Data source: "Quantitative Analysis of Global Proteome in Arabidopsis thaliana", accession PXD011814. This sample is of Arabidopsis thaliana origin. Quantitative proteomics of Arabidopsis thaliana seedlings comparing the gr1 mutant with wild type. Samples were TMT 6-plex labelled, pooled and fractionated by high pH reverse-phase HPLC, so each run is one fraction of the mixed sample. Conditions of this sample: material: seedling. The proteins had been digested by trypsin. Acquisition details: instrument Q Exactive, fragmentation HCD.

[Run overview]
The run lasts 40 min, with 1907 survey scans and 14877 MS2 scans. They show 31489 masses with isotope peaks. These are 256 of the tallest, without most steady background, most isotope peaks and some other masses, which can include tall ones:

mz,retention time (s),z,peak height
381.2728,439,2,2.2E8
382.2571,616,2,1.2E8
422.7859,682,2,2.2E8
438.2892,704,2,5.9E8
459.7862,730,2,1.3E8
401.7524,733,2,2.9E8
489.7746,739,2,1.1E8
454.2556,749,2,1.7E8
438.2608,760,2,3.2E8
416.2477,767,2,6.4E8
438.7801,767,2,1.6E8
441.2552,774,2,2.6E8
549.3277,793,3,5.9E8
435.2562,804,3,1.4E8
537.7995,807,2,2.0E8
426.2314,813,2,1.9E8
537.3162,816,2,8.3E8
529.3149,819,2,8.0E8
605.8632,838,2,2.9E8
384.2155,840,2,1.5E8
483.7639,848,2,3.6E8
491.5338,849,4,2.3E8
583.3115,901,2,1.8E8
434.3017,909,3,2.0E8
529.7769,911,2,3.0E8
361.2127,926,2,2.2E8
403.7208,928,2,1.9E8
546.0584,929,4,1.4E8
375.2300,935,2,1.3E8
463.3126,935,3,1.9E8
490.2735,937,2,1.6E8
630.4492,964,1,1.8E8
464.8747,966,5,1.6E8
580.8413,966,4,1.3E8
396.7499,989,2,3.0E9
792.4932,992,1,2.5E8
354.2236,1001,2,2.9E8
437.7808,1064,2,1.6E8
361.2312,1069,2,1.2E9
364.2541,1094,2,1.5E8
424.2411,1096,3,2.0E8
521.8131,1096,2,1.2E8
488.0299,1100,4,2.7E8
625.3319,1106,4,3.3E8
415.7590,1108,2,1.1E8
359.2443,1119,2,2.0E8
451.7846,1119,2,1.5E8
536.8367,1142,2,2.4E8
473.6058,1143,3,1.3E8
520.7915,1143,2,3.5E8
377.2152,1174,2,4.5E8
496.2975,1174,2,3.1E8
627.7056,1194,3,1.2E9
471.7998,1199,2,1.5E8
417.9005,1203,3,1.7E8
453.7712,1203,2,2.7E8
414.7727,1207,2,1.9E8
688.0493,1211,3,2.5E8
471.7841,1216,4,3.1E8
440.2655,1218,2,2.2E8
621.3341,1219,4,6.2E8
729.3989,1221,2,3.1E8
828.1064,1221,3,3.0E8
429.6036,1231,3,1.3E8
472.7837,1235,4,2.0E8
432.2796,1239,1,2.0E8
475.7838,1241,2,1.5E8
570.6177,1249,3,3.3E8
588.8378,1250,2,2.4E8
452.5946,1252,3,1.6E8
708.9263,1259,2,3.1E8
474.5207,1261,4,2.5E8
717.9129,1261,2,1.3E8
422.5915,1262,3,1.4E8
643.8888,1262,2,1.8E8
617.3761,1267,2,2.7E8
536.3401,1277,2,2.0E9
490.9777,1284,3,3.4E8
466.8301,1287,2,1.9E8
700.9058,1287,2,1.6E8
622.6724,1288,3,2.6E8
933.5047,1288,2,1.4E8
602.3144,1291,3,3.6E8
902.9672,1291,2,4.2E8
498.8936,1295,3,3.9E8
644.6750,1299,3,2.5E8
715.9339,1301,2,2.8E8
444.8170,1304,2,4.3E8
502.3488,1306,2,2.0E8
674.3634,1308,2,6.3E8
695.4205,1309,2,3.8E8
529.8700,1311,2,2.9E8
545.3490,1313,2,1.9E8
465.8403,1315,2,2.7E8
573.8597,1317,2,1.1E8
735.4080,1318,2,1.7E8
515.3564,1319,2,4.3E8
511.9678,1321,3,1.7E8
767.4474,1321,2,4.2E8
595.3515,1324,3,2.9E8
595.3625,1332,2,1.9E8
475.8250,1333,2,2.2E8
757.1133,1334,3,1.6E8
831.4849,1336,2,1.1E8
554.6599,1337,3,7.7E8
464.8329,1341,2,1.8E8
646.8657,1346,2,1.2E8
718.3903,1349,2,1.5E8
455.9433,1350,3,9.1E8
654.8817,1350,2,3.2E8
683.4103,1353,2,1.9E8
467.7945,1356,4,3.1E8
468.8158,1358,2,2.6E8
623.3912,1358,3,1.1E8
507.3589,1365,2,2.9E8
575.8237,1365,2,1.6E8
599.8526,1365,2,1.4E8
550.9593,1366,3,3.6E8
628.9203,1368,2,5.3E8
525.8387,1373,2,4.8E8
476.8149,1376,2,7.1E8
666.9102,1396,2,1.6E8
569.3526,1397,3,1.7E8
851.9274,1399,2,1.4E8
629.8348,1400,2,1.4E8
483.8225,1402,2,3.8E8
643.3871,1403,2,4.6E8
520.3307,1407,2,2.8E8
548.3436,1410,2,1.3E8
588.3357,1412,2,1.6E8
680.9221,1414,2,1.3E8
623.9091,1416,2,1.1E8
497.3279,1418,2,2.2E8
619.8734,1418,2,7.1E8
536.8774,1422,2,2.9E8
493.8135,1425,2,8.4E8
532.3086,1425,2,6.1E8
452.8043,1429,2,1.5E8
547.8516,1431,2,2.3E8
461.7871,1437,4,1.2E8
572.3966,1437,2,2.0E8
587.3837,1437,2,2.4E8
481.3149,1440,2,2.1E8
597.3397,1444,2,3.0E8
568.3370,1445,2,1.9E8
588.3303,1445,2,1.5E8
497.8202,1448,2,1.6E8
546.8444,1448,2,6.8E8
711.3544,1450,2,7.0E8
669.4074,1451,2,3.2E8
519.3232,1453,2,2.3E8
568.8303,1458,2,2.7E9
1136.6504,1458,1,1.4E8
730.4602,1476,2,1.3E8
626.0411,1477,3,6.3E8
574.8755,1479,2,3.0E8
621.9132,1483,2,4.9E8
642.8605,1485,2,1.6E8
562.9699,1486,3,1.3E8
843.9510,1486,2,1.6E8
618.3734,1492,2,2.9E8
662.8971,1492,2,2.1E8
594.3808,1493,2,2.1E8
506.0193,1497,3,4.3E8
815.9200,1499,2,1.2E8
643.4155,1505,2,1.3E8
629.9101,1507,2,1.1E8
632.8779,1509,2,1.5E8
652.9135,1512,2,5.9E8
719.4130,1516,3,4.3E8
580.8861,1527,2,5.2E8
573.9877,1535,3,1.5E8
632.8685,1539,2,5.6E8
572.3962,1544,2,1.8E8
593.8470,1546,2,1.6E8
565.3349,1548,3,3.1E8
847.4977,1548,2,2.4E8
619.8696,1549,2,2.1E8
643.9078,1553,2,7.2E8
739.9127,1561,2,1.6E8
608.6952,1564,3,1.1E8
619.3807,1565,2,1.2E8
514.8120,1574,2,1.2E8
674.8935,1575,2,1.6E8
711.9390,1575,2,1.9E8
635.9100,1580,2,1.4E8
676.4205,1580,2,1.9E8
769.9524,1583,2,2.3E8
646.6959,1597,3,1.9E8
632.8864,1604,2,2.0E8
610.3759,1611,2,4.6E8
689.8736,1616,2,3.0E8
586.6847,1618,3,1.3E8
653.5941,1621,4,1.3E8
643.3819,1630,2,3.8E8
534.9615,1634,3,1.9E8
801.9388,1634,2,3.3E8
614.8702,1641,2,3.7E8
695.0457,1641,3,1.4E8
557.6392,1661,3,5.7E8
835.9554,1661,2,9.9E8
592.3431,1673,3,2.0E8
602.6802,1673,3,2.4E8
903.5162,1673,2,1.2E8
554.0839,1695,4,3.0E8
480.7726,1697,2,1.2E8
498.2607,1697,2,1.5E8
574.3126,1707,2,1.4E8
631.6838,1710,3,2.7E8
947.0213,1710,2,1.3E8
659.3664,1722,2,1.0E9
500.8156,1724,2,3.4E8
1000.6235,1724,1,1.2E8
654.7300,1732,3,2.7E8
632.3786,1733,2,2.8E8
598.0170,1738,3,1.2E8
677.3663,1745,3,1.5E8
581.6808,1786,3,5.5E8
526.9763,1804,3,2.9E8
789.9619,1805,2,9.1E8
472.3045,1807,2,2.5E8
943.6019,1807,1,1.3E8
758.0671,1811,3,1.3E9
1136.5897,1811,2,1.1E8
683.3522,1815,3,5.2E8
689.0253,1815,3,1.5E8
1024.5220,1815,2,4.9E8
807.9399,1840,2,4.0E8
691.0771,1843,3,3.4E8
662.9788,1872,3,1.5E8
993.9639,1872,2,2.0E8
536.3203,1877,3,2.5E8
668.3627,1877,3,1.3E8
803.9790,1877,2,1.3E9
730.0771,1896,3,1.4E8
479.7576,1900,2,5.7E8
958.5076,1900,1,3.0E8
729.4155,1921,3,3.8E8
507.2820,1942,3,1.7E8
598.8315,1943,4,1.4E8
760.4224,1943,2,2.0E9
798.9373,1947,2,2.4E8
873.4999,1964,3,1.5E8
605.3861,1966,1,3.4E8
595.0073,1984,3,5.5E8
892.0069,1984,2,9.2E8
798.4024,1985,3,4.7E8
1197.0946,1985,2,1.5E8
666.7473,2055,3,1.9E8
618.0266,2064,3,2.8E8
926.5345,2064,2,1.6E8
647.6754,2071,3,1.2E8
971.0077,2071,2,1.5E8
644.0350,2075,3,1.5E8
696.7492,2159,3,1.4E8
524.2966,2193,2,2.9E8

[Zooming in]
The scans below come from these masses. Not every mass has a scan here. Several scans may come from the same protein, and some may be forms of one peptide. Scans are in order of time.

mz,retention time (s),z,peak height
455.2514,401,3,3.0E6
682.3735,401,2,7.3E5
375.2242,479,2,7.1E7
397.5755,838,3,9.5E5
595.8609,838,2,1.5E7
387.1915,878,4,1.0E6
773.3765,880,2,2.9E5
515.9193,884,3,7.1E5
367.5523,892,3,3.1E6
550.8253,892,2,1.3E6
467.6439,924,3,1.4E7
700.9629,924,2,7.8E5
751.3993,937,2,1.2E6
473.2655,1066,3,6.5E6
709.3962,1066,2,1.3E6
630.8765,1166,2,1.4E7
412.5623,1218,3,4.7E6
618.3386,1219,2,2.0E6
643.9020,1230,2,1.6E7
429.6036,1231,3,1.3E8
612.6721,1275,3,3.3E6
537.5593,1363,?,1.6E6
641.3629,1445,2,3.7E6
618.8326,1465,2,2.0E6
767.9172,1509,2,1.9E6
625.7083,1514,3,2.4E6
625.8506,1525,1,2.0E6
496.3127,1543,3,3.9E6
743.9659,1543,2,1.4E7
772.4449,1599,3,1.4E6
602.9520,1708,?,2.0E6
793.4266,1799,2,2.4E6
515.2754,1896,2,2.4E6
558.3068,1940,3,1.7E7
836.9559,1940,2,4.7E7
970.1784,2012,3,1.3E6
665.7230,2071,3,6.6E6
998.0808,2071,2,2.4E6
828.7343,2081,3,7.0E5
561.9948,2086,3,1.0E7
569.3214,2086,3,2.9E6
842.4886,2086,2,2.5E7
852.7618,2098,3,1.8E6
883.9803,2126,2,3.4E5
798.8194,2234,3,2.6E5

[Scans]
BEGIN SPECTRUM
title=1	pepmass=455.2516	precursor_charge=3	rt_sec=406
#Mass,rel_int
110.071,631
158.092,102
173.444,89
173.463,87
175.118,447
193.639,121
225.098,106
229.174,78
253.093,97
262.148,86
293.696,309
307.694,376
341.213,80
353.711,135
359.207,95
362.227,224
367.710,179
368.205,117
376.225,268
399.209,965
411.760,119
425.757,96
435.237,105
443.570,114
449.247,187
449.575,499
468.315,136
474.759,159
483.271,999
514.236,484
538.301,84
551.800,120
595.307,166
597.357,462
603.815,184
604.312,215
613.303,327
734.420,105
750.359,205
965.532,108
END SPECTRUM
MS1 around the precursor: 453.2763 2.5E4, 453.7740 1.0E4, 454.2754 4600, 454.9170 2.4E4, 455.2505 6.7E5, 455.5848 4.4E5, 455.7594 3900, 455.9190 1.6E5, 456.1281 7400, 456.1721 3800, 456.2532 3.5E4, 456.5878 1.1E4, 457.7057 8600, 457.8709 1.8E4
ID: (+229.16)-RVEHVDHSR
Confidence in the match: 99%
Peak identities: b6(2+) (483.271); y3 (399.209); imm. H (110.071); p-NH3(3+) (449.575); y4 (514.236); b3-NH3 (597.357); y1 (175.118); b3(2+) (307.694); y5 (613.303); b4(2+) (376.225); y6 (750.359); p-H2O(3+) (449.247); b4-NH3(2+) (367.710); b6-NH3(2+) (474.759); b2-NH3 (468.315); b1(2+) (193.639); b7(2+) (551.800); b6 (965.532); internal HS (225.098); y1-NH3 (158.092); internal DH (253.093); b5(2+) (425.757); y2 (262.148)

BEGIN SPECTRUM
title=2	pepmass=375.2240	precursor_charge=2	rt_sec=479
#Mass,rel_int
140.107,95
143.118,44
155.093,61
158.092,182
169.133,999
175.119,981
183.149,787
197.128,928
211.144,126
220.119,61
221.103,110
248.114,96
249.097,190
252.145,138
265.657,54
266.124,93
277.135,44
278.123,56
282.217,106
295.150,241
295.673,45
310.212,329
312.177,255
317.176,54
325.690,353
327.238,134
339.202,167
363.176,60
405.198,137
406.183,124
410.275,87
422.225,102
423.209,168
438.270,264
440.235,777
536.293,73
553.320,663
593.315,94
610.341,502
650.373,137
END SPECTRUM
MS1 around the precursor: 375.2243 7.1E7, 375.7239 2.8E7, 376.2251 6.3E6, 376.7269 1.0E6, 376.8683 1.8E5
ID: unknown

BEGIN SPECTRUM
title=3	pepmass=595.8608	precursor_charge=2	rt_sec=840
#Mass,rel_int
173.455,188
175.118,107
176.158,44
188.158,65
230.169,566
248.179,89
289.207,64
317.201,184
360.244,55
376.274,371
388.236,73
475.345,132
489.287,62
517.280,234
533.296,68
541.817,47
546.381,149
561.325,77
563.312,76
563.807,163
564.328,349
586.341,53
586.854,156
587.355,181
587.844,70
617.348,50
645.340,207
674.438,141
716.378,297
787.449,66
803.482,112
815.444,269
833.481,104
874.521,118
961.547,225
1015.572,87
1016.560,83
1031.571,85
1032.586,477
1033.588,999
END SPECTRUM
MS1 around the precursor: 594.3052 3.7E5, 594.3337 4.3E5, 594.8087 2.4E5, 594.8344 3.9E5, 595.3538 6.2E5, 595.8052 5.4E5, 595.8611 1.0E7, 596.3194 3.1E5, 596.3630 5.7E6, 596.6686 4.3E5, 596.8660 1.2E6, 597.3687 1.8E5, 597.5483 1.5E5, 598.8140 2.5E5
ID: (+229.16)-SAEQAVK(+229.16)
Confidence in the match: 99%
Peak identities: cleaved tag (230.169); y1 (376.274); b5 (716.378); b6 (815.444); b3 (517.280); b4 (645.340); b1 (317.201); p-H2O(2+) M+1 (587.355); p-H2O(2+) (586.854); y3 (546.381); y4 (674.438); y2 (475.345); y6 (874.521); y5 (803.482); b2 (388.236); a6 (787.449); a1 (289.207); a3 (489.287); a2 (360.244); a4 (617.348)

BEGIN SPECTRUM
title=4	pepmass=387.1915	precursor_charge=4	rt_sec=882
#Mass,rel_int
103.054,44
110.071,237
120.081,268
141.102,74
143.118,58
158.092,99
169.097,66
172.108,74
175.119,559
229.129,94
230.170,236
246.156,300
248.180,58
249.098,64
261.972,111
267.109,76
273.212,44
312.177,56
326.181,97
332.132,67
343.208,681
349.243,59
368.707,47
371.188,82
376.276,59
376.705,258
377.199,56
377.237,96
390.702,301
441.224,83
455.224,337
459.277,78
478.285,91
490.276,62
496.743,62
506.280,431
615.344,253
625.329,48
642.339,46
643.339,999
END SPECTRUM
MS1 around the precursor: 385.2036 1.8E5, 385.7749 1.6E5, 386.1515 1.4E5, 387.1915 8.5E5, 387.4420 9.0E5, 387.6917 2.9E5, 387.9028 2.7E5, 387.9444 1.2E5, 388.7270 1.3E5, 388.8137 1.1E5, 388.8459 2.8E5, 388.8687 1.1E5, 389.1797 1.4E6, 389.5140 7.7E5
ID: (+229.16)-FEHHEM(+15.99)FPAR
Confidence in the match: 99%
Peak identities: b3 (643.339); y3 (343.208); y1 (175.119); b2 (506.280); b5(2+) (455.224); b4(2+) (390.702); y2 (246.156); imm. F (120.081); a3 (615.344); imm. H (110.071); cleaved tag (230.170); y1-NH3 (158.092); y3-NH3 (326.181); b1 (377.237); y2-NH3 (229.129); a2 (478.285); internal EH (267.109); y3(2+) (172.108); internal PA-CO (141.102); internal PA (169.097); internal EH-H2O (249.098); y4 (490.276); a1 (349.243); b3-H2O (625.329)

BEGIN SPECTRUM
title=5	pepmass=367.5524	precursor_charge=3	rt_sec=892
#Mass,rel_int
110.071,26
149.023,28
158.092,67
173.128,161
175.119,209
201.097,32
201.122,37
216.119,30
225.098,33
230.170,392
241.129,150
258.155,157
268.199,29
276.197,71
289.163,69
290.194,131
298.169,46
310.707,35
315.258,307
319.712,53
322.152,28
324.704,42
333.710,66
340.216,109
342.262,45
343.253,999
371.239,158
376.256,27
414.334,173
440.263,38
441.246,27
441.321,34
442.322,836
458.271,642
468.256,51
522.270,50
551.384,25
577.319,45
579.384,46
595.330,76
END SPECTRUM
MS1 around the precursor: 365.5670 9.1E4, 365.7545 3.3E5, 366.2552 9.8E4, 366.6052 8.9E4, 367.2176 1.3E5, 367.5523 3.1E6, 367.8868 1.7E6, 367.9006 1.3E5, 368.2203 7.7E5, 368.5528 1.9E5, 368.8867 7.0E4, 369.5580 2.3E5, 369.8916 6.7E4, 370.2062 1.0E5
ID: (+229.16)-LVHSIM(+15.99)R
Confidence in the match: 99%
Peak identities: b1 (343.253); b2 (442.322); y4-CH4SO (458.271); cleaved tag (230.170); a1 (315.258); y1 (175.119); internal SI-CO (173.128); y3-CH4SO (371.239); y2-CH4SO (258.155); b3(2+) (290.194); y5-CH4SO (595.330); y1-NH3 (158.092); b4(2+) (333.710); y4 (522.270); b3 (579.384); b4-H2O(2+) (324.704); internal SI (201.122); internal HS (225.098); y2 (322.152); imm. H (110.071); a3 (551.384)

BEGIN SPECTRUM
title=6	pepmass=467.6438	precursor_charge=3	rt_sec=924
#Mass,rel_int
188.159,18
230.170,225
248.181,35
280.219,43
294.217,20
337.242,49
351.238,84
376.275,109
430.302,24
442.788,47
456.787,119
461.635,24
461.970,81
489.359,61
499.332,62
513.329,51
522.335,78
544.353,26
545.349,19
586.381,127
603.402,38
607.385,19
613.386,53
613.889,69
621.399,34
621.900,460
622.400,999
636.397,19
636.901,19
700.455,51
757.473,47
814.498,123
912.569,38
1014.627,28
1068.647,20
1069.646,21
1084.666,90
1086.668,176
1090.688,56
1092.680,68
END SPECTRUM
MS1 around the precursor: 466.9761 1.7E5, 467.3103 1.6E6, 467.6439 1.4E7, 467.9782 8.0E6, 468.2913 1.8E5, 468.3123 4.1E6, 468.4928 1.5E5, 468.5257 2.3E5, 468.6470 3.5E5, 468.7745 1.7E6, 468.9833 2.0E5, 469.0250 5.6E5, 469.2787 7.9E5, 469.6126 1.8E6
ID: (+229.16)-K(+229.16)GGPNLK(+229.16)
Confidence in the match: 99%
Peak identities: cleaved tag (230.170); y3-NH3 (586.381); y6 (814.498); b5(2+) (456.787); y1 (376.275); b3(2+) (351.238); p-NH3(3+) (461.970); y2 (489.359); b6(2+) (513.329); y4 (700.455); y5 (757.473); y3 (603.402); b5 (912.569); b1(2+) (294.217)

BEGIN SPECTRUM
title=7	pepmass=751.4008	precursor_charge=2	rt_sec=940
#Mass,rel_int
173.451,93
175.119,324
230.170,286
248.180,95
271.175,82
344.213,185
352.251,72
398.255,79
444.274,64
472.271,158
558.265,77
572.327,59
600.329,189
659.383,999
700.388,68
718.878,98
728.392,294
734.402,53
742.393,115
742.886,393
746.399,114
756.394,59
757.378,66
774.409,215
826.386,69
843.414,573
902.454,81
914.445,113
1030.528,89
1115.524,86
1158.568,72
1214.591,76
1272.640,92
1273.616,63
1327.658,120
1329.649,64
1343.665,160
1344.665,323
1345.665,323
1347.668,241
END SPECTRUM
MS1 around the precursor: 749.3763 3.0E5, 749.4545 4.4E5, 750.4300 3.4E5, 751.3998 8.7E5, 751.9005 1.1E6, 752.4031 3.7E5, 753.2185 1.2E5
ID: (+229.16)-NQQQN(+0.98)ANSVLR
Confidence in the match: 99%
Peak identities: y6 (659.383); b5 (843.414); p-NH3(2+) (742.886); y1 (175.119); b4 (728.392); cleaved tag (230.170); y7 (774.409); b3 (600.329); b1 (344.213); b2 (472.271); p-H2O(2+) (742.393); b6 (914.445); y9 (1030.528); b8 (1115.524); y2-NH3 (271.175); b9 (1214.591); y10 (1158.568); b5-NH3 (826.386); a4 (700.388); y7-NH3 (757.378); a2 (444.274); y7-H2O (756.394); a3 (572.327)

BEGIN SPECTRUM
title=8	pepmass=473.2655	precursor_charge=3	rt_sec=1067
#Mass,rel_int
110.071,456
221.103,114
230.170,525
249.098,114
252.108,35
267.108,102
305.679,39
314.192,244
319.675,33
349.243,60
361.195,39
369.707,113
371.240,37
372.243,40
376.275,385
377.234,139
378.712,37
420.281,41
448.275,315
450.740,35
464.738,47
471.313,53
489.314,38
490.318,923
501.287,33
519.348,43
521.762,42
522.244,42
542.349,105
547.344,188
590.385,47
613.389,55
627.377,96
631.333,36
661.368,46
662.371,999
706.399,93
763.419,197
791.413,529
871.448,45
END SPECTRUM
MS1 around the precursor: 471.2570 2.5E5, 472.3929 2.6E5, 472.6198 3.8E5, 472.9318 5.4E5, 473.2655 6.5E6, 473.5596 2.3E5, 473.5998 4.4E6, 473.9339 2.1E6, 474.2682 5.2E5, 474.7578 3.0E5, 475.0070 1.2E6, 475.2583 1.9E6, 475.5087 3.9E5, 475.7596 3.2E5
ID: (+229.16)-FAVDEHNK(+229.16)
Confidence in the match: 99%
Peak identities: b4 (662.371); y2 (490.318); b5 (791.413); cleaved tag (230.170); imm. H (110.071); y1 (376.275); b2 (448.275); y3(2+) (314.192); a5 (763.419); b3 (547.344); b1 (377.234); internal EH-H2O (249.098); y4-H2O(2+) (369.707); internal EH (267.108); y3 (627.377); a1 (349.243); b6(2+) (464.738); y5 (871.448); a3 (519.348); b7(2+) (521.762); a2 (420.281); y3-NH3(2+) (305.679); y4(2+) (378.712); internal HN (252.108)

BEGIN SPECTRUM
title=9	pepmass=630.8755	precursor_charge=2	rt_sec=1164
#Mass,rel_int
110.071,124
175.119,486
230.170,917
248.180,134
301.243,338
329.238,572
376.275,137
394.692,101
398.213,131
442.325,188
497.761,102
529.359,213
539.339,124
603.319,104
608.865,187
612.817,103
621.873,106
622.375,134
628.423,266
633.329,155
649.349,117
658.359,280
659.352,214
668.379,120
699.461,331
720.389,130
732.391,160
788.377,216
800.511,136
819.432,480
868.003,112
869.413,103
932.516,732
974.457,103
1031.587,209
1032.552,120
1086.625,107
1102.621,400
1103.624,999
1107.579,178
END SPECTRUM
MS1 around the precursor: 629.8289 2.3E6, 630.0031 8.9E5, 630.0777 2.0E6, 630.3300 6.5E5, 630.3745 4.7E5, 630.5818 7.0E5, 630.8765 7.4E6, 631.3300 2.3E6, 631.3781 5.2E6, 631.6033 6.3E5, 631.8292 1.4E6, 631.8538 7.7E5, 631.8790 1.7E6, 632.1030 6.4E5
ID: (+229.16)-VISVATTNAR
Confidence in the match: 99%
Peak identities: cleaved tag (230.170); y9 (932.516); b1 (329.238); y1 (175.119); y8 (819.432); a1 (301.243); b5 (699.461); b4 (628.423); b3 (529.359); b2 (442.325); y7 (732.391); y6 (633.329); b6 (800.511); p-NH3(2+) (622.375); b9 (1086.625); p-H2O(2+) (621.873)

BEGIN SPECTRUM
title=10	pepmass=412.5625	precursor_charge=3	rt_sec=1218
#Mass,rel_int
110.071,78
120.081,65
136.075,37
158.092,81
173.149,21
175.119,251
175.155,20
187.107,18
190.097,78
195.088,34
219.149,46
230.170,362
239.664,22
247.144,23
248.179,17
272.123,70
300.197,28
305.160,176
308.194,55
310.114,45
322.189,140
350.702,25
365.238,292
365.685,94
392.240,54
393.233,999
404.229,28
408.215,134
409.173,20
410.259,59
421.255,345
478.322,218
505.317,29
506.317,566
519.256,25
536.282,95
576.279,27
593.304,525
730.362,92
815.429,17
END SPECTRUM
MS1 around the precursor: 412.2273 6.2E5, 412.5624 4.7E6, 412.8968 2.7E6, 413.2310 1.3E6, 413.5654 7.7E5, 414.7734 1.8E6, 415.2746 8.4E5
ID: (+229.16)-YIHGDVFR
Confidence in the match: 99%
Peak identities: b1 (393.233); b2 (506.317); y5 (593.304); cleaved tag (230.170); y3 (421.255); a1 (365.238); y1 (175.119); a2 (478.322); y2-NH3 (305.160); y2 (322.189); b5(2+) (408.215); y4 (536.282); y6(2+) (365.685); y6 (730.362); y1-NH3 (158.092); imm. H (110.071); internal GDV (272.123); imm. F (120.081); internal VF-CO (219.149); internal HGD (310.114); imm. Y (136.075); internal HG (195.088); y3-NH3 (404.229); y5-NH3 (576.279); y4-NH3 (519.256); b4(2+) (350.702); internal VF (247.144); b5 (815.429)

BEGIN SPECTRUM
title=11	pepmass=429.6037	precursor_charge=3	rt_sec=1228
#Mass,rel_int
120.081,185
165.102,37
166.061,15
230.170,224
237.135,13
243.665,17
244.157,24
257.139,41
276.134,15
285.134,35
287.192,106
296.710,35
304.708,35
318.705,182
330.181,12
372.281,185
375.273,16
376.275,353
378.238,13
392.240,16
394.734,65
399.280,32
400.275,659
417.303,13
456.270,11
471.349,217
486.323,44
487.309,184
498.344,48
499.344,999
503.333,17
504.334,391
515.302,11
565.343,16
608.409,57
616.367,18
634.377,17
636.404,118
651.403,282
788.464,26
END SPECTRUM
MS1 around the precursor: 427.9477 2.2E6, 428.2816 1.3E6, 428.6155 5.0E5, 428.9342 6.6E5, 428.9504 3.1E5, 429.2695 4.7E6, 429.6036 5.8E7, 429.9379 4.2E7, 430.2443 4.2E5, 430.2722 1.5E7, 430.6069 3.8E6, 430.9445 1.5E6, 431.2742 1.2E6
ID: (+229.16)-GLVHFQK(+229.16)
Confidence in the match: 99%
Peak identities: b3 (499.344); b2 (400.275); y2 (504.334); y1 (376.275); y3 (651.403); cleaved tag (230.170); a3 (471.349); imm. F (120.081); a2 (372.281); y2-NH3 (487.309); b4(2+) (318.705); b4 (636.404); b1 (287.192); y4(2+) (394.734); a4 (608.409); y2-H2O (486.323); internal HF-CO (257.139); internal HF (285.134); y4 (788.464); y2-NH3(2+) (244.157); y3-NH3 (634.377); b5(2+) (392.240); internal FQ (276.134); internal VH (237.135); b6(2+) (456.270)

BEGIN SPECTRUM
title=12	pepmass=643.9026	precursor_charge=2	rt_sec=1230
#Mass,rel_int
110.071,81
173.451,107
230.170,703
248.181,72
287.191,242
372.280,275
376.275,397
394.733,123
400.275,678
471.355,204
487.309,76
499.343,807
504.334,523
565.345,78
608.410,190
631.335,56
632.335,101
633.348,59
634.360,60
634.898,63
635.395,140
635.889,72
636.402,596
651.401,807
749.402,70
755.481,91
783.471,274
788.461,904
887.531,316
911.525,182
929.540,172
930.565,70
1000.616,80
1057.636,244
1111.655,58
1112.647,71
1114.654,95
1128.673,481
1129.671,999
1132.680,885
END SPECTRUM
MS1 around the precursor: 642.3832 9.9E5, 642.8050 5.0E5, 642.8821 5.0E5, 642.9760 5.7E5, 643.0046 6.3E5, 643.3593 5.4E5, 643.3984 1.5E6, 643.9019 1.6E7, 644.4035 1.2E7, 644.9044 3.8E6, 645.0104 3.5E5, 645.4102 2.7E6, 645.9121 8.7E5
Same neutral mass as scan 11, at another charge and at about the same time. Shared peaks include that scan's b2, b3, b4, y1, y2, y3, y4 and y4(2+).
ID: (+229.16)-GLVHFQK(+229.16)
Confidence in the match: 99%
Peak identities: y4 (788.461); b3 (499.343); y3 (651.401); cleaved tag (230.170); b2 (400.275); b4 (636.402); y2 (504.334); y1 (376.275); y5 (887.531); a2 (372.280); b5 (783.471); b1 (287.191); a4 (608.410); b6 (911.525); p-NH3(2+) (635.395); y4(2+) (394.733); a5 (755.481); imm. H (110.071); y6 (1000.616); y2-NH3 (487.309); p-H2O(2+) (634.898)

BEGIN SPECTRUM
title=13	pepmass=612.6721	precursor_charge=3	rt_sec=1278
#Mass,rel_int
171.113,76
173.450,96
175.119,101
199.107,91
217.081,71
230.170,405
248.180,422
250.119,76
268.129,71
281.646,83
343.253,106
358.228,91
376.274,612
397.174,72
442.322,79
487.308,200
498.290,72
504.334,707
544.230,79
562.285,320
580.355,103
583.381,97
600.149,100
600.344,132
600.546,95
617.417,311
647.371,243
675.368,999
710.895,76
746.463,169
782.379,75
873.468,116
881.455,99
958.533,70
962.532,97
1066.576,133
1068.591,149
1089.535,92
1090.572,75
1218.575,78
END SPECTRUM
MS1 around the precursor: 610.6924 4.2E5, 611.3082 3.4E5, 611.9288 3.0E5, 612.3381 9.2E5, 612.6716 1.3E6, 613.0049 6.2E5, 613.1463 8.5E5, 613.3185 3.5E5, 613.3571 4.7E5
ID: (+229.16)-QM(+15.99)GLPTSEELQK(+229.16) as its M+1 isotope
Confidence in the match: 99%
Peak identities: b4 (675.368); y2 (504.334); y1 (376.274); cleaved tag (230.170); b3 (562.285); y3 (617.417); a4 (647.371); y2-NH3 (487.308); y4 (746.463); b6 (873.468); y6 (962.532); b8 (1089.535); b1 (358.228); internal PT (199.107); b9 (1218.575); internal GL (171.113); b3-CH4SO (498.290); internal SE (217.081)

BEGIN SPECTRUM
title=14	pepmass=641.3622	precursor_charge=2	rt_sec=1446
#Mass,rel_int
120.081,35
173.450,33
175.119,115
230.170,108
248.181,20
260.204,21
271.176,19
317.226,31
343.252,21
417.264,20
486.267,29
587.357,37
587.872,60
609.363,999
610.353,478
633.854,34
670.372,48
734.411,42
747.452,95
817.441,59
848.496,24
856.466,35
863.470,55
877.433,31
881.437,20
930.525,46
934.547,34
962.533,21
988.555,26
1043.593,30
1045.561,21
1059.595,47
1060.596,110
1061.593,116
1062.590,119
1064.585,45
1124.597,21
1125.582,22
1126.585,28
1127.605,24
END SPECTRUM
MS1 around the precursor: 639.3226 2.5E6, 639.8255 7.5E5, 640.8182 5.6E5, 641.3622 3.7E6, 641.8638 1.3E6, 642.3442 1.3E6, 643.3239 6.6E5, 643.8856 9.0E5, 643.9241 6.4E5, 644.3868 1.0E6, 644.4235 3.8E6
ID: (+229.16)-GM(+15.99)TAQFLLR
Confidence in the match: 90%
Peak identities: p-CH4SO(2+) (609.363); y1 (175.119); cleaved tag (230.170); y6 (747.452); b6-CH4SO (817.441); b5-CH4SO (670.372); b7-CH4SO (930.525); imm. F (120.081); y7 (848.496); b6 (881.437); y2-NH3 (271.176)

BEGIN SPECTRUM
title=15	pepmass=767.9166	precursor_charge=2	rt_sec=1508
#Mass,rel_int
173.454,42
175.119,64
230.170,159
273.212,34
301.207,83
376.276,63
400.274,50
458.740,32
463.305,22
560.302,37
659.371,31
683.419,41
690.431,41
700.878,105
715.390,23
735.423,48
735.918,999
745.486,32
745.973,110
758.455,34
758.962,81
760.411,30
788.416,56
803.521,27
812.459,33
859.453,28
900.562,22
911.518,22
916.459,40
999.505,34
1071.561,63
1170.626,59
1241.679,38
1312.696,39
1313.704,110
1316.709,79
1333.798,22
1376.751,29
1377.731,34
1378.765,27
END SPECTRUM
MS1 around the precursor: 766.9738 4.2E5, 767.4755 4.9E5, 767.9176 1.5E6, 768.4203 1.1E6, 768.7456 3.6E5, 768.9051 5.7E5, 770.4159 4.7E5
ID: (+229.16)-AVC(+57.02)VEAGM(+15.99)LALR
Confidence in the match: 90%
Peak identities: p-CH4SO(2+) (735.918); cleaved tag (230.170); b1 (301.207); y1 (175.119); y10-CH4SO (1071.561); y11-CH4SO (1170.626); b5 (788.416); b2 (400.274); y7-CH4SO (683.419); b3 (560.302); b8-CH4SO (999.505); a1 (273.212); y8-CH4SO (812.459); b4 (659.371); b6 (859.453)

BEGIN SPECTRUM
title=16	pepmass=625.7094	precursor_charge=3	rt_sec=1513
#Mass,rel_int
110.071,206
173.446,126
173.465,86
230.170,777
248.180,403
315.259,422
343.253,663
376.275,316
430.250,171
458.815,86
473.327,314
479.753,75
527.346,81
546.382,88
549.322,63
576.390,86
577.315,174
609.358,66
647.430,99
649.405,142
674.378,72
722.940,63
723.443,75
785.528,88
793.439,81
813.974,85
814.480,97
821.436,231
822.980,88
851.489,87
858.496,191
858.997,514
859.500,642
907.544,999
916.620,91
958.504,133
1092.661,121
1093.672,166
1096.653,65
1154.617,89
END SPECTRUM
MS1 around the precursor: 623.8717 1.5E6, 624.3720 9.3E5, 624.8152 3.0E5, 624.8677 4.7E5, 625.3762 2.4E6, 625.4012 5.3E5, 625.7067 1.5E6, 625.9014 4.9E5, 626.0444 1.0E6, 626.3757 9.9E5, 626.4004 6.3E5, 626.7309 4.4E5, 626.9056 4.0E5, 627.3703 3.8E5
ID: (+229.16)-LYSEVHLLNSLK(+229.16) as its M+1 isotope
Confidence in the match: 30%
Peak identities: cleaved tag (230.170); b1 (343.253); a1 (315.259); y1 (376.275); imm. H (110.071); y3 (576.390)

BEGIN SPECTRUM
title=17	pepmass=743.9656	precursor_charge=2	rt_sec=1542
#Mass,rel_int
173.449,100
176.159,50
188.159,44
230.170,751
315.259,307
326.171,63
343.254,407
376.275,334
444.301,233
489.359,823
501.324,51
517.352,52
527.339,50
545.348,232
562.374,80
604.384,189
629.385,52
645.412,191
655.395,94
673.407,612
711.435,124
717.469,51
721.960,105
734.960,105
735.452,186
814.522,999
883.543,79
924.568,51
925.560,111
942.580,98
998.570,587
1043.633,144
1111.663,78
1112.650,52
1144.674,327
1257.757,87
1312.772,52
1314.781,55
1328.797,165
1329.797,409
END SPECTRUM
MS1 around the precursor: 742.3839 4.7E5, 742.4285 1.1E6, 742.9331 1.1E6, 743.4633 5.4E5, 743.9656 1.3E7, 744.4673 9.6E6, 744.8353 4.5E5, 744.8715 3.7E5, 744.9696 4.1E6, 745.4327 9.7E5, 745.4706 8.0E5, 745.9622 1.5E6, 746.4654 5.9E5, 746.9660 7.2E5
ID: (+229.16)-ITTQPLDIK(+229.16)
Confidence in the match: 99%
Peak identities: y5 (814.522); y2 (489.359); cleaved tag (230.170); b4 (673.407); b7 (998.570); b1 (343.254); y1 (376.275); y8 (1144.674); a1 (315.259); b2 (444.301); b3 (545.348); a4 (645.412); y3 (604.384); p-NH3(2+) (735.452); y7 (1043.633); y6-NH3 (925.560); p-H2O(2+) (734.960); y6 (942.580); b4-H2O (655.395); b6 (883.543); b8 (1111.663); internal PLD (326.171); a3 (517.352); y6-H2O (924.568); y4 (717.469); b3-H2O (527.339)

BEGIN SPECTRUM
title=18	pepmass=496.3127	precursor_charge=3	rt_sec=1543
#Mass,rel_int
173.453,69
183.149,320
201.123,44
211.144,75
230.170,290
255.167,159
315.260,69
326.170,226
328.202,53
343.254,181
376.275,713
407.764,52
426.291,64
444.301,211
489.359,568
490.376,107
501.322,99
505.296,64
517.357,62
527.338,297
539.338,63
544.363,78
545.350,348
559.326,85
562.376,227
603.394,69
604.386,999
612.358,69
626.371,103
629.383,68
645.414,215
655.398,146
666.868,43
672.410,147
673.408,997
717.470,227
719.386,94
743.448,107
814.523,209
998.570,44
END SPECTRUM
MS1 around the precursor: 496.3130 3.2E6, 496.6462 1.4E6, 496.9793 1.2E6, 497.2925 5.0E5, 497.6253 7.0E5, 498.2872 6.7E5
Same neutral mass as scan 17, at another charge and at about the same time. Shared peaks include that scan's b3, b4, b7, y1, y2, y3, y4 and y5.
ID: (+229.16)-ITTQPLDIK(+229.16)
Confidence in the match: 99%
Peak identities: y3 (604.386); b4 (673.408); y1 (376.275); y2 (489.359); b3 (545.350); internal PL-CO (183.149); b3-H2O (527.338); cleaved tag (230.170); y4 (717.470); internal PLD (326.170); a4 (645.414); b2 (444.301); y5 (814.523); b1 (343.254); b4-H2O (655.398); internal PL (211.144); a1 (315.260); b2-H2O (426.291); a3 (517.357); y5(2+) (407.764); b7 (998.570)

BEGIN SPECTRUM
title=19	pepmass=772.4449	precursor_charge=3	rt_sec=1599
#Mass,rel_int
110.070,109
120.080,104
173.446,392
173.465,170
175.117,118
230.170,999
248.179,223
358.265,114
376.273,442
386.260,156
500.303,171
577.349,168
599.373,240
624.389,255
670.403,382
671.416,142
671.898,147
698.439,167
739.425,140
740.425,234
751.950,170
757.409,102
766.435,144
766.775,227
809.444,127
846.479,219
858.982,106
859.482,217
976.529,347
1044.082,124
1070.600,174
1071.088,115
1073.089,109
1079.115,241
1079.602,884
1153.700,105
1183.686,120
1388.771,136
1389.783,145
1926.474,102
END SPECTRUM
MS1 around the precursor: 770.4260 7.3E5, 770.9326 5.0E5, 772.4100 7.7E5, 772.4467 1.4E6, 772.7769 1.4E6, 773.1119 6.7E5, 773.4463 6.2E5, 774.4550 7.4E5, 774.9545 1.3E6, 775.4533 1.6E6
ID: (+229.16)-GVNVVYDSVGK(+229.16)DTFK(+229.16)
Confidence in the match: 99%
Peak identities: cleaved tag (230.170); y1 (376.273); y8(2+) (670.403); b7 (976.529); y3 (624.389); b4 (599.373); p-NH3(3+) (766.775); b12(2+) (846.479); y11(2+) M+1 (859.482); b3 (500.303); y6(2+) (577.349); b5 (698.439); b2 (386.260); p-H2O(3+) (766.435); y4 (739.425); y10(2+) (809.444); a2 (358.265); y11(2+) (858.982); y6 (1153.700); imm. F (120.080)

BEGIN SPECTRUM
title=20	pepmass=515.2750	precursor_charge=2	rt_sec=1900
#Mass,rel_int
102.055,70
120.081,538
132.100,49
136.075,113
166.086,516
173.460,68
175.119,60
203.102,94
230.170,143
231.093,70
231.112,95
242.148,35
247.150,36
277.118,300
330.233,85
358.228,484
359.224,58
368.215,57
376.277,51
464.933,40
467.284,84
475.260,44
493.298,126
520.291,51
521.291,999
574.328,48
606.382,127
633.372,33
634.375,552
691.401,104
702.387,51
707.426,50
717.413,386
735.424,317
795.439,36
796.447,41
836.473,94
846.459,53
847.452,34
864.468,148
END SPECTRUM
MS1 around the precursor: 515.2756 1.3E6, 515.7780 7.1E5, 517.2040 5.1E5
ID: no confident match

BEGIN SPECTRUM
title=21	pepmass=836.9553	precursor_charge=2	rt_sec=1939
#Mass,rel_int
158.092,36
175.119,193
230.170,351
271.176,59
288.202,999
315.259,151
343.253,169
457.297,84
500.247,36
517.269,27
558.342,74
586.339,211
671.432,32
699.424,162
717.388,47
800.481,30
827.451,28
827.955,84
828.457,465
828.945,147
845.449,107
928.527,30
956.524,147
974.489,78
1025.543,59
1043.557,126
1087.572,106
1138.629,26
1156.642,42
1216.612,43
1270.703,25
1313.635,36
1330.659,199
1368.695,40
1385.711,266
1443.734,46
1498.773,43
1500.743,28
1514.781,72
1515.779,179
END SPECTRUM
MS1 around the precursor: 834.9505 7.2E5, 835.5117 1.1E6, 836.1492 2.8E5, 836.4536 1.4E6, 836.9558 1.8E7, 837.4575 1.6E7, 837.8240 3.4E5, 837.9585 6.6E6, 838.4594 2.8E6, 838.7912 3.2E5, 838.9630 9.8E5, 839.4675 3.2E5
ID: (+229.16)-INELEQSINDLR
Confidence in the match: 99%
Peak identities: y2 (288.202); cleaved tag (230.170); b10 (1385.711); b3 (586.339); y11 (1330.659); y1 (175.119); b1 (343.253); b4 (699.424); a1 (315.259); b6 (956.524); b7 (1043.557); y7 (845.449); y9 (1087.572); p-H2O(2+) (827.955); b2 (457.297); y8 (974.489); a3 (558.342); b7-H2O (1025.543); y2-NH3 (271.176); y6 (717.388); y10 (1216.612); b8 (1156.642); y1-NH3 (158.092); y11-NH3 (1313.635); y4-NH3 (500.247); a4 (671.432); a6 (928.527); y4 (517.269); b8-H2O (1138.629)

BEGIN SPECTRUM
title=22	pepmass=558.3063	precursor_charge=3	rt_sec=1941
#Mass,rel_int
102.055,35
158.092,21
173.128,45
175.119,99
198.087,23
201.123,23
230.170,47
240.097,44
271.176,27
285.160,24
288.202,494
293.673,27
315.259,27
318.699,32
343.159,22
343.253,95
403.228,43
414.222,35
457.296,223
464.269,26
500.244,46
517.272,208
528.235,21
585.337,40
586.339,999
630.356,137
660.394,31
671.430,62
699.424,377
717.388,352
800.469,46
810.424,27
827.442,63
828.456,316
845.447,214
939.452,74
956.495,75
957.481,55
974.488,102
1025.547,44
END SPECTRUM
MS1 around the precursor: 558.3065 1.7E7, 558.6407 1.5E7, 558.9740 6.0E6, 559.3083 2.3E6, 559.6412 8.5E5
Same neutral mass as scan 21, at another charge and at about the same time. The peaks in common include that scan's b3, b4, y1, y2, y4, y6, y7 and y8.
ID: (+229.16)-INELEQSINDLR
Confidence in the match: 99%
Peak identities: b3 (586.339); y2 (288.202); b4 (699.424); y6 (717.388); b2 (457.296); y7 (845.447); y4 (517.272); y5 (630.356); y8 (974.488); y1 (175.119); b1 (343.253); y7-H2O (827.442); a4 (671.430); cleaved tag (230.170); y4-NH3 (500.244); internal SI-CO (173.128); b7-H2O (1025.547); y3 (403.228); imm. E (102.055); y7-H2O(2+) (414.222); a1 (315.259); y2-NH3 (271.176); internal SI (201.123); internal IND (343.159); y1-NH3 (158.092)

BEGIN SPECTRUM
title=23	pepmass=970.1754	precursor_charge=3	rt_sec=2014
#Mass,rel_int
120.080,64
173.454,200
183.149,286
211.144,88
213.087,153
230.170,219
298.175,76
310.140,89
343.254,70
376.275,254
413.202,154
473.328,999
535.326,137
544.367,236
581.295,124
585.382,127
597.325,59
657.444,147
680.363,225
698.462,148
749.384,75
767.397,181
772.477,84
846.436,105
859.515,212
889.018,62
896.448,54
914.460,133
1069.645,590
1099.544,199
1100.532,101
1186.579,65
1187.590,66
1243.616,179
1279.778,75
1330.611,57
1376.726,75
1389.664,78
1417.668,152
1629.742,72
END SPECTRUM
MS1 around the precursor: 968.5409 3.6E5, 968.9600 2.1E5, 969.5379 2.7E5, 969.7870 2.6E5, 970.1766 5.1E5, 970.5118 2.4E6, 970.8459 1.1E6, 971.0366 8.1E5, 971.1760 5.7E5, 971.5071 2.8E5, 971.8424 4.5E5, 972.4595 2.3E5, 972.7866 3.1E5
ID: (+229.16)-GYMVSFGQSSGSPDPIPLSDLAPK(+229.16)
Confidence in the match: 99%
Peak identities: y2 (473.328); y8 (1069.645); internal PI-CO (183.149); y1 (376.275); y3 (544.367); b4 (680.363); cleaved tag (230.170); y6 (859.515); b8 (1099.544); b5 (767.397); internal PLSD (413.202); internal PD (213.087); b12 (1417.668); y4 (657.444); y8(2+) (535.326); b6 (914.460); b3 (581.295); internal PDP (310.140); internal PI (211.144); y5 (772.477); a12 (1389.664); internal PLS (298.175); b5-H2O (749.384); y10 (1279.778); b14 (1629.742); b9 M+1 (1187.590); b9 (1186.579); imm. F (120.080); internal PLSDLA (597.325); b6-H2O (896.448)

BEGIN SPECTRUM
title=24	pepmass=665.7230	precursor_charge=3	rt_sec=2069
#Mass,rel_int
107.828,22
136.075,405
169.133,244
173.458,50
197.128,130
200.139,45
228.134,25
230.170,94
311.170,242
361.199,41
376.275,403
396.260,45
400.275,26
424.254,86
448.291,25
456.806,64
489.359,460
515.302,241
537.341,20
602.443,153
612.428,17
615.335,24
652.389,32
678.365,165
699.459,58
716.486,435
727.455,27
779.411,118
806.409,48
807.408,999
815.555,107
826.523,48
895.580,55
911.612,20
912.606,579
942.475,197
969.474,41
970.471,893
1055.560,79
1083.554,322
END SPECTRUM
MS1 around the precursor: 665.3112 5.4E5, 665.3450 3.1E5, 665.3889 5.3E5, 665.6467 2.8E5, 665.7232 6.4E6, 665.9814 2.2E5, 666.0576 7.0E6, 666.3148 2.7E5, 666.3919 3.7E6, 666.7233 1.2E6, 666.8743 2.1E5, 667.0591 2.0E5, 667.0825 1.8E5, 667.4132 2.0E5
ID: (+229.16)-GLDYEYIPVNLLK(+229.16)
Confidence in the match: 50%
Could also be: (+229.16)-GIDYEYIPVNLLK(+229.16), 50%
Peak identities (top candidate): b5 (807.408); b6 (970.471); y6 (912.606); y2 (489.359); y4 (716.486); imm. Y (136.075); y1 (376.275); b7 (1083.554); internal PV-CO (169.133); internal PVN (311.170); b3 (515.302); a6 (942.475); b4 (678.365); y3 (602.443); internal PV (197.128); a5 (779.411); y5 (815.555); cleaved tag (230.170); internal IPVN (424.254); a7 (1055.560); y6(2+) (456.806); y4-NH3 (699.459); y6-NH3 (895.580); internal NL-CO (200.139); b2 (400.275); internal NL (228.134); y6-NH3(2+) (448.291); internal PVNLL (537.341)

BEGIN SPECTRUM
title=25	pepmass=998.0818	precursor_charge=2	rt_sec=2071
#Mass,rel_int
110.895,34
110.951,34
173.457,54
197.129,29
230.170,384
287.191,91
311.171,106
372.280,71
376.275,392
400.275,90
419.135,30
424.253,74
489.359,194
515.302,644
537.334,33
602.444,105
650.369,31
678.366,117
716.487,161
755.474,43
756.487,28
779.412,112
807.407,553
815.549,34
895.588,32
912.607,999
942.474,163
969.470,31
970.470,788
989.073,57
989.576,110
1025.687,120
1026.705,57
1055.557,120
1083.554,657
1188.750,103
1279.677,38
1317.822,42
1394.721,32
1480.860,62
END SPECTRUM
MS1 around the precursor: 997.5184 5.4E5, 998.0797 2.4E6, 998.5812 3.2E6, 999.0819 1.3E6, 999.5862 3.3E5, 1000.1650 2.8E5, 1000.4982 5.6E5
ID: (+229.16)-GLDYEYIPVNLLK(+229.16)
Confidence in the match: 50%
Could also be: (+229.16)-GIDYEYIPVNLLK(+229.16), 50%
Peak identities (top candidate): y6 (912.607); b6 (970.470); b7 (1083.554); b3 (515.302); b5 (807.407); y1 (376.275); cleaved tag (230.170); y2 (489.359); a6 (942.474); y4 (716.487); a7 (1055.557); y7 (1025.687); b4 (678.366); a5 (779.412); p-NH3(2+) (989.576); internal PVN (311.171); y3 (602.444); y8 (1188.750); b1 (287.191); b2 (400.275); internal IPVN (424.253); a2 (372.280); y10 (1480.860); p-H2O(2+) (989.073); b9 (1279.677); y5 (815.549); y6-NH3 (895.588); a4 (650.369); internal PV (197.129)

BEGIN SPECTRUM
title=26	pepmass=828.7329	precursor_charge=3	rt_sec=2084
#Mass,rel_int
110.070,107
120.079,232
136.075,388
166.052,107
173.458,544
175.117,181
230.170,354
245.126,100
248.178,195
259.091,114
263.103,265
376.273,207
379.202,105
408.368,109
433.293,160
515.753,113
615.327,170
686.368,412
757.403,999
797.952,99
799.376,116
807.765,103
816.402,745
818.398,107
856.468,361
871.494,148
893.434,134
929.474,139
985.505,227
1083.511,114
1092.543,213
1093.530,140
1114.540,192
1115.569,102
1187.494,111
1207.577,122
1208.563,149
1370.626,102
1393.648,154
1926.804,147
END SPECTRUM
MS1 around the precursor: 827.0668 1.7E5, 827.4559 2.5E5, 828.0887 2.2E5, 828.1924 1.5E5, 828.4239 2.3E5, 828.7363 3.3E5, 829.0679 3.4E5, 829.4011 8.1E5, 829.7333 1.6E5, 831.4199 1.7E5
ID: (+229.16)-AAEGGAAVEEYDYLPFFYSR
Confidence in the match: 99%
Peak identities: b7 (757.403); y6 (816.402); b6 (686.368); imm. Y (136.075); b8 (856.468); cleaved tag (230.170); imm. F (120.079); b9 (985.505); y8 (1092.543); b10 (1114.540); y1 (175.117); b5 (615.327); y7 (929.474); y9 (1207.577); y6-NH3 (799.376); y19-H2O(2+) (1083.511); internal EE (259.091); y10 (1370.626); y2-NH3 (245.126)

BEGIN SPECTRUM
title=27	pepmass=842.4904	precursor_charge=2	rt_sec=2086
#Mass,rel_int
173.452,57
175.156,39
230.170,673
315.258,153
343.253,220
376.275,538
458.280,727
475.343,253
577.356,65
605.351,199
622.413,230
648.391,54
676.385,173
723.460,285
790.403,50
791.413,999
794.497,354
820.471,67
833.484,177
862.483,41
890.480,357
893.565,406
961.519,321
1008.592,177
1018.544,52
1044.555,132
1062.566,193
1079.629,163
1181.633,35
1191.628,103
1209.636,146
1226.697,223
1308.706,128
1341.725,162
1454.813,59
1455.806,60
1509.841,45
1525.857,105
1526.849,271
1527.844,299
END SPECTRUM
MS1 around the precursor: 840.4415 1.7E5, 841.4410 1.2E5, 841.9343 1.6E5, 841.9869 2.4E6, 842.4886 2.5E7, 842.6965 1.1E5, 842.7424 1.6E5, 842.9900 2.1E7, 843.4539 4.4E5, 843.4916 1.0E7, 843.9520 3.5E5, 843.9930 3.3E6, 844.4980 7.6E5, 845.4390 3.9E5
ID: (+229.16)-LDFADVATFVK(+229.16)
Confidence in the match: 99%
Peak identities: b5 (791.413); b2 (458.280); cleaved tag (230.170); y1 (376.275); y6 (893.565); b6 (890.480); y5 (794.497); b7 (961.519); y4 (723.460); y2 (475.343); y3 (622.413); y9 (1226.697); b1 (343.253); b3 (605.351); b8 (1062.566); y7 (1008.592); p-H2O(2+) (833.484); b4 (676.385); y8 (1079.629); y10 (1341.725); a1 (315.258); b9 (1209.636); b8-H2O (1044.555); b10 (1308.706); b9-H2O (1191.628); a3 (577.356); a4 (648.391); a6 (862.483); a9 (1181.633)

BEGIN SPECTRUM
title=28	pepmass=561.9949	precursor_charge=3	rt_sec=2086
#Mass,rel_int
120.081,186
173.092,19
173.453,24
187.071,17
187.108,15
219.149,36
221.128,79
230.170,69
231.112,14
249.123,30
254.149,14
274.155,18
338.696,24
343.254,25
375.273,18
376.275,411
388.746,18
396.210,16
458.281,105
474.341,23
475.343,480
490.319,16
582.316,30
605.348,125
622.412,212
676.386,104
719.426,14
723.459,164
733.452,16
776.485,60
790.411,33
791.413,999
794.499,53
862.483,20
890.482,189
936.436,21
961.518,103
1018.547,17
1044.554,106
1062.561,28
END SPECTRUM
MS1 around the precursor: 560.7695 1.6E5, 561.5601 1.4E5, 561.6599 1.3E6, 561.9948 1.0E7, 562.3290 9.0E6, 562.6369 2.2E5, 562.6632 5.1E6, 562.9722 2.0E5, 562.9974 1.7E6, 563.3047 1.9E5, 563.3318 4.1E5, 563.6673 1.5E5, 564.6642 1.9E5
The same neutral mass as scan 27, at another charge and at about the same time. The peaks in common include scan 27's b6, b7, b8, y1, y2, y3, y4 and y5.
ID: (+229.16)-LDFADVATFVK(+229.16)
Confidence in the match: 99%
Peak identities: b5 (791.413); y2 (475.343); y1 (376.275); y3 (622.412); b6 (890.482); imm. F (120.081); y4 (723.459); b3 (605.348); b8-H2O (1044.554); b2 (458.281); b4 (676.386); b7 (961.518); internal TF-CO (221.128); cleaved tag (230.170); y5-H2O (776.485); y5 (794.499); internal TF (249.123); b8 (1062.561); b1 (343.254); a6 (862.483); internal AT (173.092); y5-H2O(2+) (388.746); internal AD (187.071); internal TF-H2O (231.112)

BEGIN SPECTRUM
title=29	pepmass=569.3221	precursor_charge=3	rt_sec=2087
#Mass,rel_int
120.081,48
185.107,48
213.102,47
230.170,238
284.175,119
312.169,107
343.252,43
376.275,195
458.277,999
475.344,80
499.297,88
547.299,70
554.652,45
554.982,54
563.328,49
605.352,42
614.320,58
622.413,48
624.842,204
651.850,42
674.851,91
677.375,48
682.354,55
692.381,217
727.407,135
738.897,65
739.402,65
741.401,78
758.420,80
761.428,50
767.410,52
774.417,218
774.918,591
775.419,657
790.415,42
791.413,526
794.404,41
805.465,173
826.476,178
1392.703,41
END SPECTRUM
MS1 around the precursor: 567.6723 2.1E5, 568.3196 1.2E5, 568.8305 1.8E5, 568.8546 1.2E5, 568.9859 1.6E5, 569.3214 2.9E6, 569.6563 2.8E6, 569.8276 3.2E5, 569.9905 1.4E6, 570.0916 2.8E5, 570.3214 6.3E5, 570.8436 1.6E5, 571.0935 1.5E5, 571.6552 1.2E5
Against scan 27, the neutral mass is about 21.98 Da heavier. The peaks in common include that scan's b1, b2, b3, y1, y2 and y3.
ID: (+229.16)-LDFADVATFVK(+229.16), carrying a sodium ion in place of a proton (+21.982 Da) at an undetermined site
Confidence in the match: 90%
Peak identities: b2 (458.277); cleaved tag (230.170); y9(2+) (624.842); y1 (376.275); y2 (475.344); y10(2+) (682.354); p-H2O(3+) (563.328); imm. F (120.081); y3 (622.413); b1 (343.252); b3 (605.352)

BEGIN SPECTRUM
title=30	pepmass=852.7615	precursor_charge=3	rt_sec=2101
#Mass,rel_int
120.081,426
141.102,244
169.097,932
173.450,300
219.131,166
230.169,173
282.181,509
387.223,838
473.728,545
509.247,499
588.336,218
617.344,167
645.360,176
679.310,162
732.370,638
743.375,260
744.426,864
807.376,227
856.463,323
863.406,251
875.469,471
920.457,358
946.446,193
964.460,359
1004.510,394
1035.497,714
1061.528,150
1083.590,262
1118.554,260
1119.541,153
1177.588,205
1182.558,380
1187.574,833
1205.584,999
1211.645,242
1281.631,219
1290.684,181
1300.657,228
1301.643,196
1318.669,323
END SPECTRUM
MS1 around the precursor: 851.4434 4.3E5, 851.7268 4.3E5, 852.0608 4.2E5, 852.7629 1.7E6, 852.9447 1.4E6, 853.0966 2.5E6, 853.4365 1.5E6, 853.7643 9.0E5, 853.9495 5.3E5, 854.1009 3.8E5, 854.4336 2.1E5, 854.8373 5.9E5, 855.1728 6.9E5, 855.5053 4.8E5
ID: (+229.16)-QSTADMTAFVQNLLQQM(+15.99)QTR
Confidence in the match: 99%
Peak identities: b8 (1035.497); b5 (732.370); imm. F (120.081); b9 (1182.558); b7 (964.460); y7 (920.457); y7-CH4SO (856.463); y9-CH4SO (1083.590); y6-CH4SO (743.375); b6 (863.406); y10-CH4SO (1211.645); y6 (807.376); b10 (1281.631); b7-H2O (946.446); cleaved tag (230.169); b4 (617.344); y5 (679.310)

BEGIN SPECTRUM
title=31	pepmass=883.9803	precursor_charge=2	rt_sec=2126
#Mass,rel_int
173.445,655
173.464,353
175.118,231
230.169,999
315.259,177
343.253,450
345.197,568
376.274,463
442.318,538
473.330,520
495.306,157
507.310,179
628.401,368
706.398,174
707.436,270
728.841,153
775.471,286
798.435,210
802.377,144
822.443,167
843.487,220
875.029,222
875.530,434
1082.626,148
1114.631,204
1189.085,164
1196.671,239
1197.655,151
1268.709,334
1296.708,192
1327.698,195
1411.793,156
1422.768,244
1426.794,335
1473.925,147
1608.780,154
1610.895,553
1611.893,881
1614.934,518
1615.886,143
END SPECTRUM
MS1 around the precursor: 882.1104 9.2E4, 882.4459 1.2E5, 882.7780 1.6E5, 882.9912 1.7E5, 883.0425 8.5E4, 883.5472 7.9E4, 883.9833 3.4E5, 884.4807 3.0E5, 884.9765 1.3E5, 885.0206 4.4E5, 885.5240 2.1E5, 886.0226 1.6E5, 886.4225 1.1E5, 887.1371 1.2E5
ID: (+229.16)-DPGWIFDTVMK(+229.16)
Confidence in the match: 99%
Peak identities: cleaved tag (230.169); b1 (345.197); y1 (376.274); y8 (1268.709); y4 (707.436); y10 (1422.768); b5 (798.435); y2 (507.310); y5 (822.443); y7 (1082.626)

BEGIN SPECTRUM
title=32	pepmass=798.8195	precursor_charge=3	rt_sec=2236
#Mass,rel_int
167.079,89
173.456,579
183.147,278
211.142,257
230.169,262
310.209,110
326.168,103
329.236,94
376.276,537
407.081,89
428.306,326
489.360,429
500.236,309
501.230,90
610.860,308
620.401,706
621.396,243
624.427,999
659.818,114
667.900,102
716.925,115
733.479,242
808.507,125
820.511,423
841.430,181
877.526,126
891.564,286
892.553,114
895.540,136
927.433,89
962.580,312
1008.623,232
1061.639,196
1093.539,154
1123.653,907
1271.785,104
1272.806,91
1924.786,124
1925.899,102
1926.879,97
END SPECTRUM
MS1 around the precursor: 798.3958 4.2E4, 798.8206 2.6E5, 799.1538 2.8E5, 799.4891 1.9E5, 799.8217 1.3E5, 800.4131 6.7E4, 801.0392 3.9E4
ID: (+229.16)-VVPVPSSIDPIVAASIMLK(+229.16)
Confidence in the match: 99%
Peak identities: b4 (624.427); b9 (1123.653); y3 (620.401); y1 (376.276); y2 (489.360); y5 (820.511); b2 (428.306); y7 (962.580); y6 (891.564); internal PI-CO (183.147); cleaved tag (230.169); internal PI (211.142); y4 (733.479); b8 (1008.623); y8 (1061.639); b7 (895.540); b7-H2O (877.526); b6 (808.507); internal PIV (310.209); y10 (1271.785); internal IDP (326.168); b1 (329.236)

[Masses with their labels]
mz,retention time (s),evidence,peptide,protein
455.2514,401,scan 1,(+229.16)-RVEHVDHSR,MDAR1
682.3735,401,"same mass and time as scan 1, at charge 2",(+229.16)-RVEHVDHSR,MDAR1
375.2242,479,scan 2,unknown,-
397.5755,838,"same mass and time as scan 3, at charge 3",(+229.16)-SAEQAVK(+229.16),MDAR1 (or a close relative)
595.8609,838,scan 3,(+229.16)-SAEQAVK(+229.16),MDAR1 (or a close relative)
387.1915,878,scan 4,(+229.16)-FEHHEM(+15.99)FPAR,DAPF
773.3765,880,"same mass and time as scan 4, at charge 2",(+229.16)-FEHHEM(+15.99)FPAR,DAPF
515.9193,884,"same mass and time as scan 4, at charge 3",(+229.16)-FEHHEM(+15.99)FPAR,DAPF
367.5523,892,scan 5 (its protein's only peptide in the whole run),(+229.16)-LVHSIM(+15.99)R,At2g40290 (or a close relative) (rests on one peptide)
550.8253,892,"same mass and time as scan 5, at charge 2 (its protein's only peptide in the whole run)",(+229.16)-LVHSIM(+15.99)R,At2g40290 (or a close relative) (rests on one peptide)
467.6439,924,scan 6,(+229.16)-K(+229.16)GGPNLK(+229.16),DAPF
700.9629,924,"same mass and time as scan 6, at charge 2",(+229.16)-K(+229.16)GGPNLK(+229.16),DAPF
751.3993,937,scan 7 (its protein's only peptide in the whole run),(+229.16)-NQQQN(+0.98)ANSVLR,Gb|AAD26879.1 (Q9FG63) (rests on one peptide)
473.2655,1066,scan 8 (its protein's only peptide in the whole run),(+229.16)-FAVDEHNK(+229.16),CYS1 (or a close relative) (rests on one peptide)
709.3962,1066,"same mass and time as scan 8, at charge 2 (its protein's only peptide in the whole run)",(+229.16)-FAVDEHNK(+229.16),CYS1 (or a close relative) (rests on one peptide)
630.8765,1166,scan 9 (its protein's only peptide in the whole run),(+229.16)-VISVATTNAR,Ribosomal L18p/L5e family protein (A0A5S9XEB4) (rests on one peptide)
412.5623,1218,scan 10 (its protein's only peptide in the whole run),(+229.16)-YIHGDVFR,TMN3 (or a close relative) (rests on one peptide)
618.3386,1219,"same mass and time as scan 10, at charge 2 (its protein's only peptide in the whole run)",(+229.16)-YIHGDVFR,TMN3 (or a close relative) (rests on one peptide)
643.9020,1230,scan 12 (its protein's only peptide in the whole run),(+229.16)-GLVHFQK(+229.16),GLP4 (or a close relative) (rests on one peptide)
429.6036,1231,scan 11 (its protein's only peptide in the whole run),(+229.16)-GLVHFQK(+229.16),GLP4 (or a close relative) (rests on one peptide)
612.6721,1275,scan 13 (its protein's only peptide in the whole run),(+229.16)-QM(+15.99)GLPTSEELQK(+229.16) as its M+1 isotope,BOB1 (rests on one peptide)
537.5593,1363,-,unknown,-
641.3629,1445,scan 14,(+229.16)-GM(+15.99)TAQFLLR,Probable quinone oxidoreductase (A0A5S9YGR8)
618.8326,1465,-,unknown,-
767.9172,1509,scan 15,(+229.16)-AVC(+57.02)VEAGM(+15.99)LALR,RPT5B (or a close relative)
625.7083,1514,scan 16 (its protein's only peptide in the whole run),(+229.16)-LYSEVHLLNSLK(+229.16) as its M+1 isotope (only a guess),"non-specific serine/threonine protein kinase (A0A7G2E403), if the peptide is right (rests on one peptide)"
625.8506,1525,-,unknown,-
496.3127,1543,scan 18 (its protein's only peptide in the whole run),(+229.16)-ITTQPLDIK(+229.16),DRMH1 (rests on one peptide)
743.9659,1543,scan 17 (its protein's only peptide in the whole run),(+229.16)-ITTQPLDIK(+229.16),DRMH1 (rests on one peptide)
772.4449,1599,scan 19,(+229.16)-GVNVVYDSVGK(+229.16)DTFK(+229.16),Probable quinone oxidoreductase (A0A5S9YGR8)
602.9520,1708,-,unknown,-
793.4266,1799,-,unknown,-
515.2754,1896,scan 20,unknown,-
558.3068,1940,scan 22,(+229.16)-INELEQSINDLR,HSBP
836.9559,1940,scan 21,(+229.16)-INELEQSINDLR,HSBP
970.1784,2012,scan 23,(+229.16)-GYMVSFGQSSGSPDPIPLSDLAPK(+229.16),Probable quinone oxidoreductase (A0A5S9YGR8)
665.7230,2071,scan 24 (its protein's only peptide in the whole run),(+229.16)-GLDYEYIPVNLLK(+229.16) (I or L uncertain),GSTZ1 (or a close relative) (rests on one peptide)
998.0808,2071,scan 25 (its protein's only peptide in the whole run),(+229.16)-GLDYEYIPVNLLK(+229.16) (I or L uncertain),GSTZ1 (or a close relative) (rests on one peptide)
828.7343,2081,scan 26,(+229.16)-AAEGGAAVEEYDYLPFFYSR,MDAR1
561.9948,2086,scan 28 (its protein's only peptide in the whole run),(+229.16)-LDFADVATFVK(+229.16),ACLA-1 (or a close relative) (rests on one peptide)
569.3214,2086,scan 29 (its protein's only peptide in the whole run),"(+229.16)-LDFADVATFVK(+229.16) and a sodium ion in place of a proton (+21.982 Da), position not fixed by the fragments",ACLA-1 (or a close relative) (rests on one peptide)
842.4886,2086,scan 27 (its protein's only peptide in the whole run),(+229.16)-LDFADVATFVK(+229.16),ACLA-1 (or a close relative) (rests on one peptide)
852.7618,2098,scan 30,(+229.16)-QSTADMTAFVQNLLQQM(+15.99)QTR,HSBP
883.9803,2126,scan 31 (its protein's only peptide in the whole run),(+229.16)-DPGWIFDTVMK(+229.16),PAP2 (rests on one peptide)
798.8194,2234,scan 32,(+229.16)-VVPVPSSIDPIVAASIMLK(+229.16),Probable quinone oxidoreductase (A0A5S9YGR8)

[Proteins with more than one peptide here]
- Scans 1, 3 and 26: 3 peptides of Monodehydroascorbate reductase 1, peroxisomal (MDAR1, Q9LFA3). These scans cover residues 311-319, 321-327 and 331-350 of its 434 residues. 1 of the peptides could also come from a close relative.
- Scans 4 and 6: 2 peptides of Diaminopimelate epimerase, chloroplastic (DAPF, Q9LFG2). These scans cover residues 248-254 and 267-276 of its 362 residues.
- Scans 14, 19, 23 and 32: 4 peptides of Probable quinone oxidoreductase (At5g61510, A0A5S9YGR8). These scans cover residues 188-215, 291-305 and 315-338 of its 406 residues.
- Scans 21, 22 and 30: 2 peptides of Heat shock factor-binding protein (HSBP, Q8GW48). These scans cover residues 11-30 and 49-60 of its 86 residues.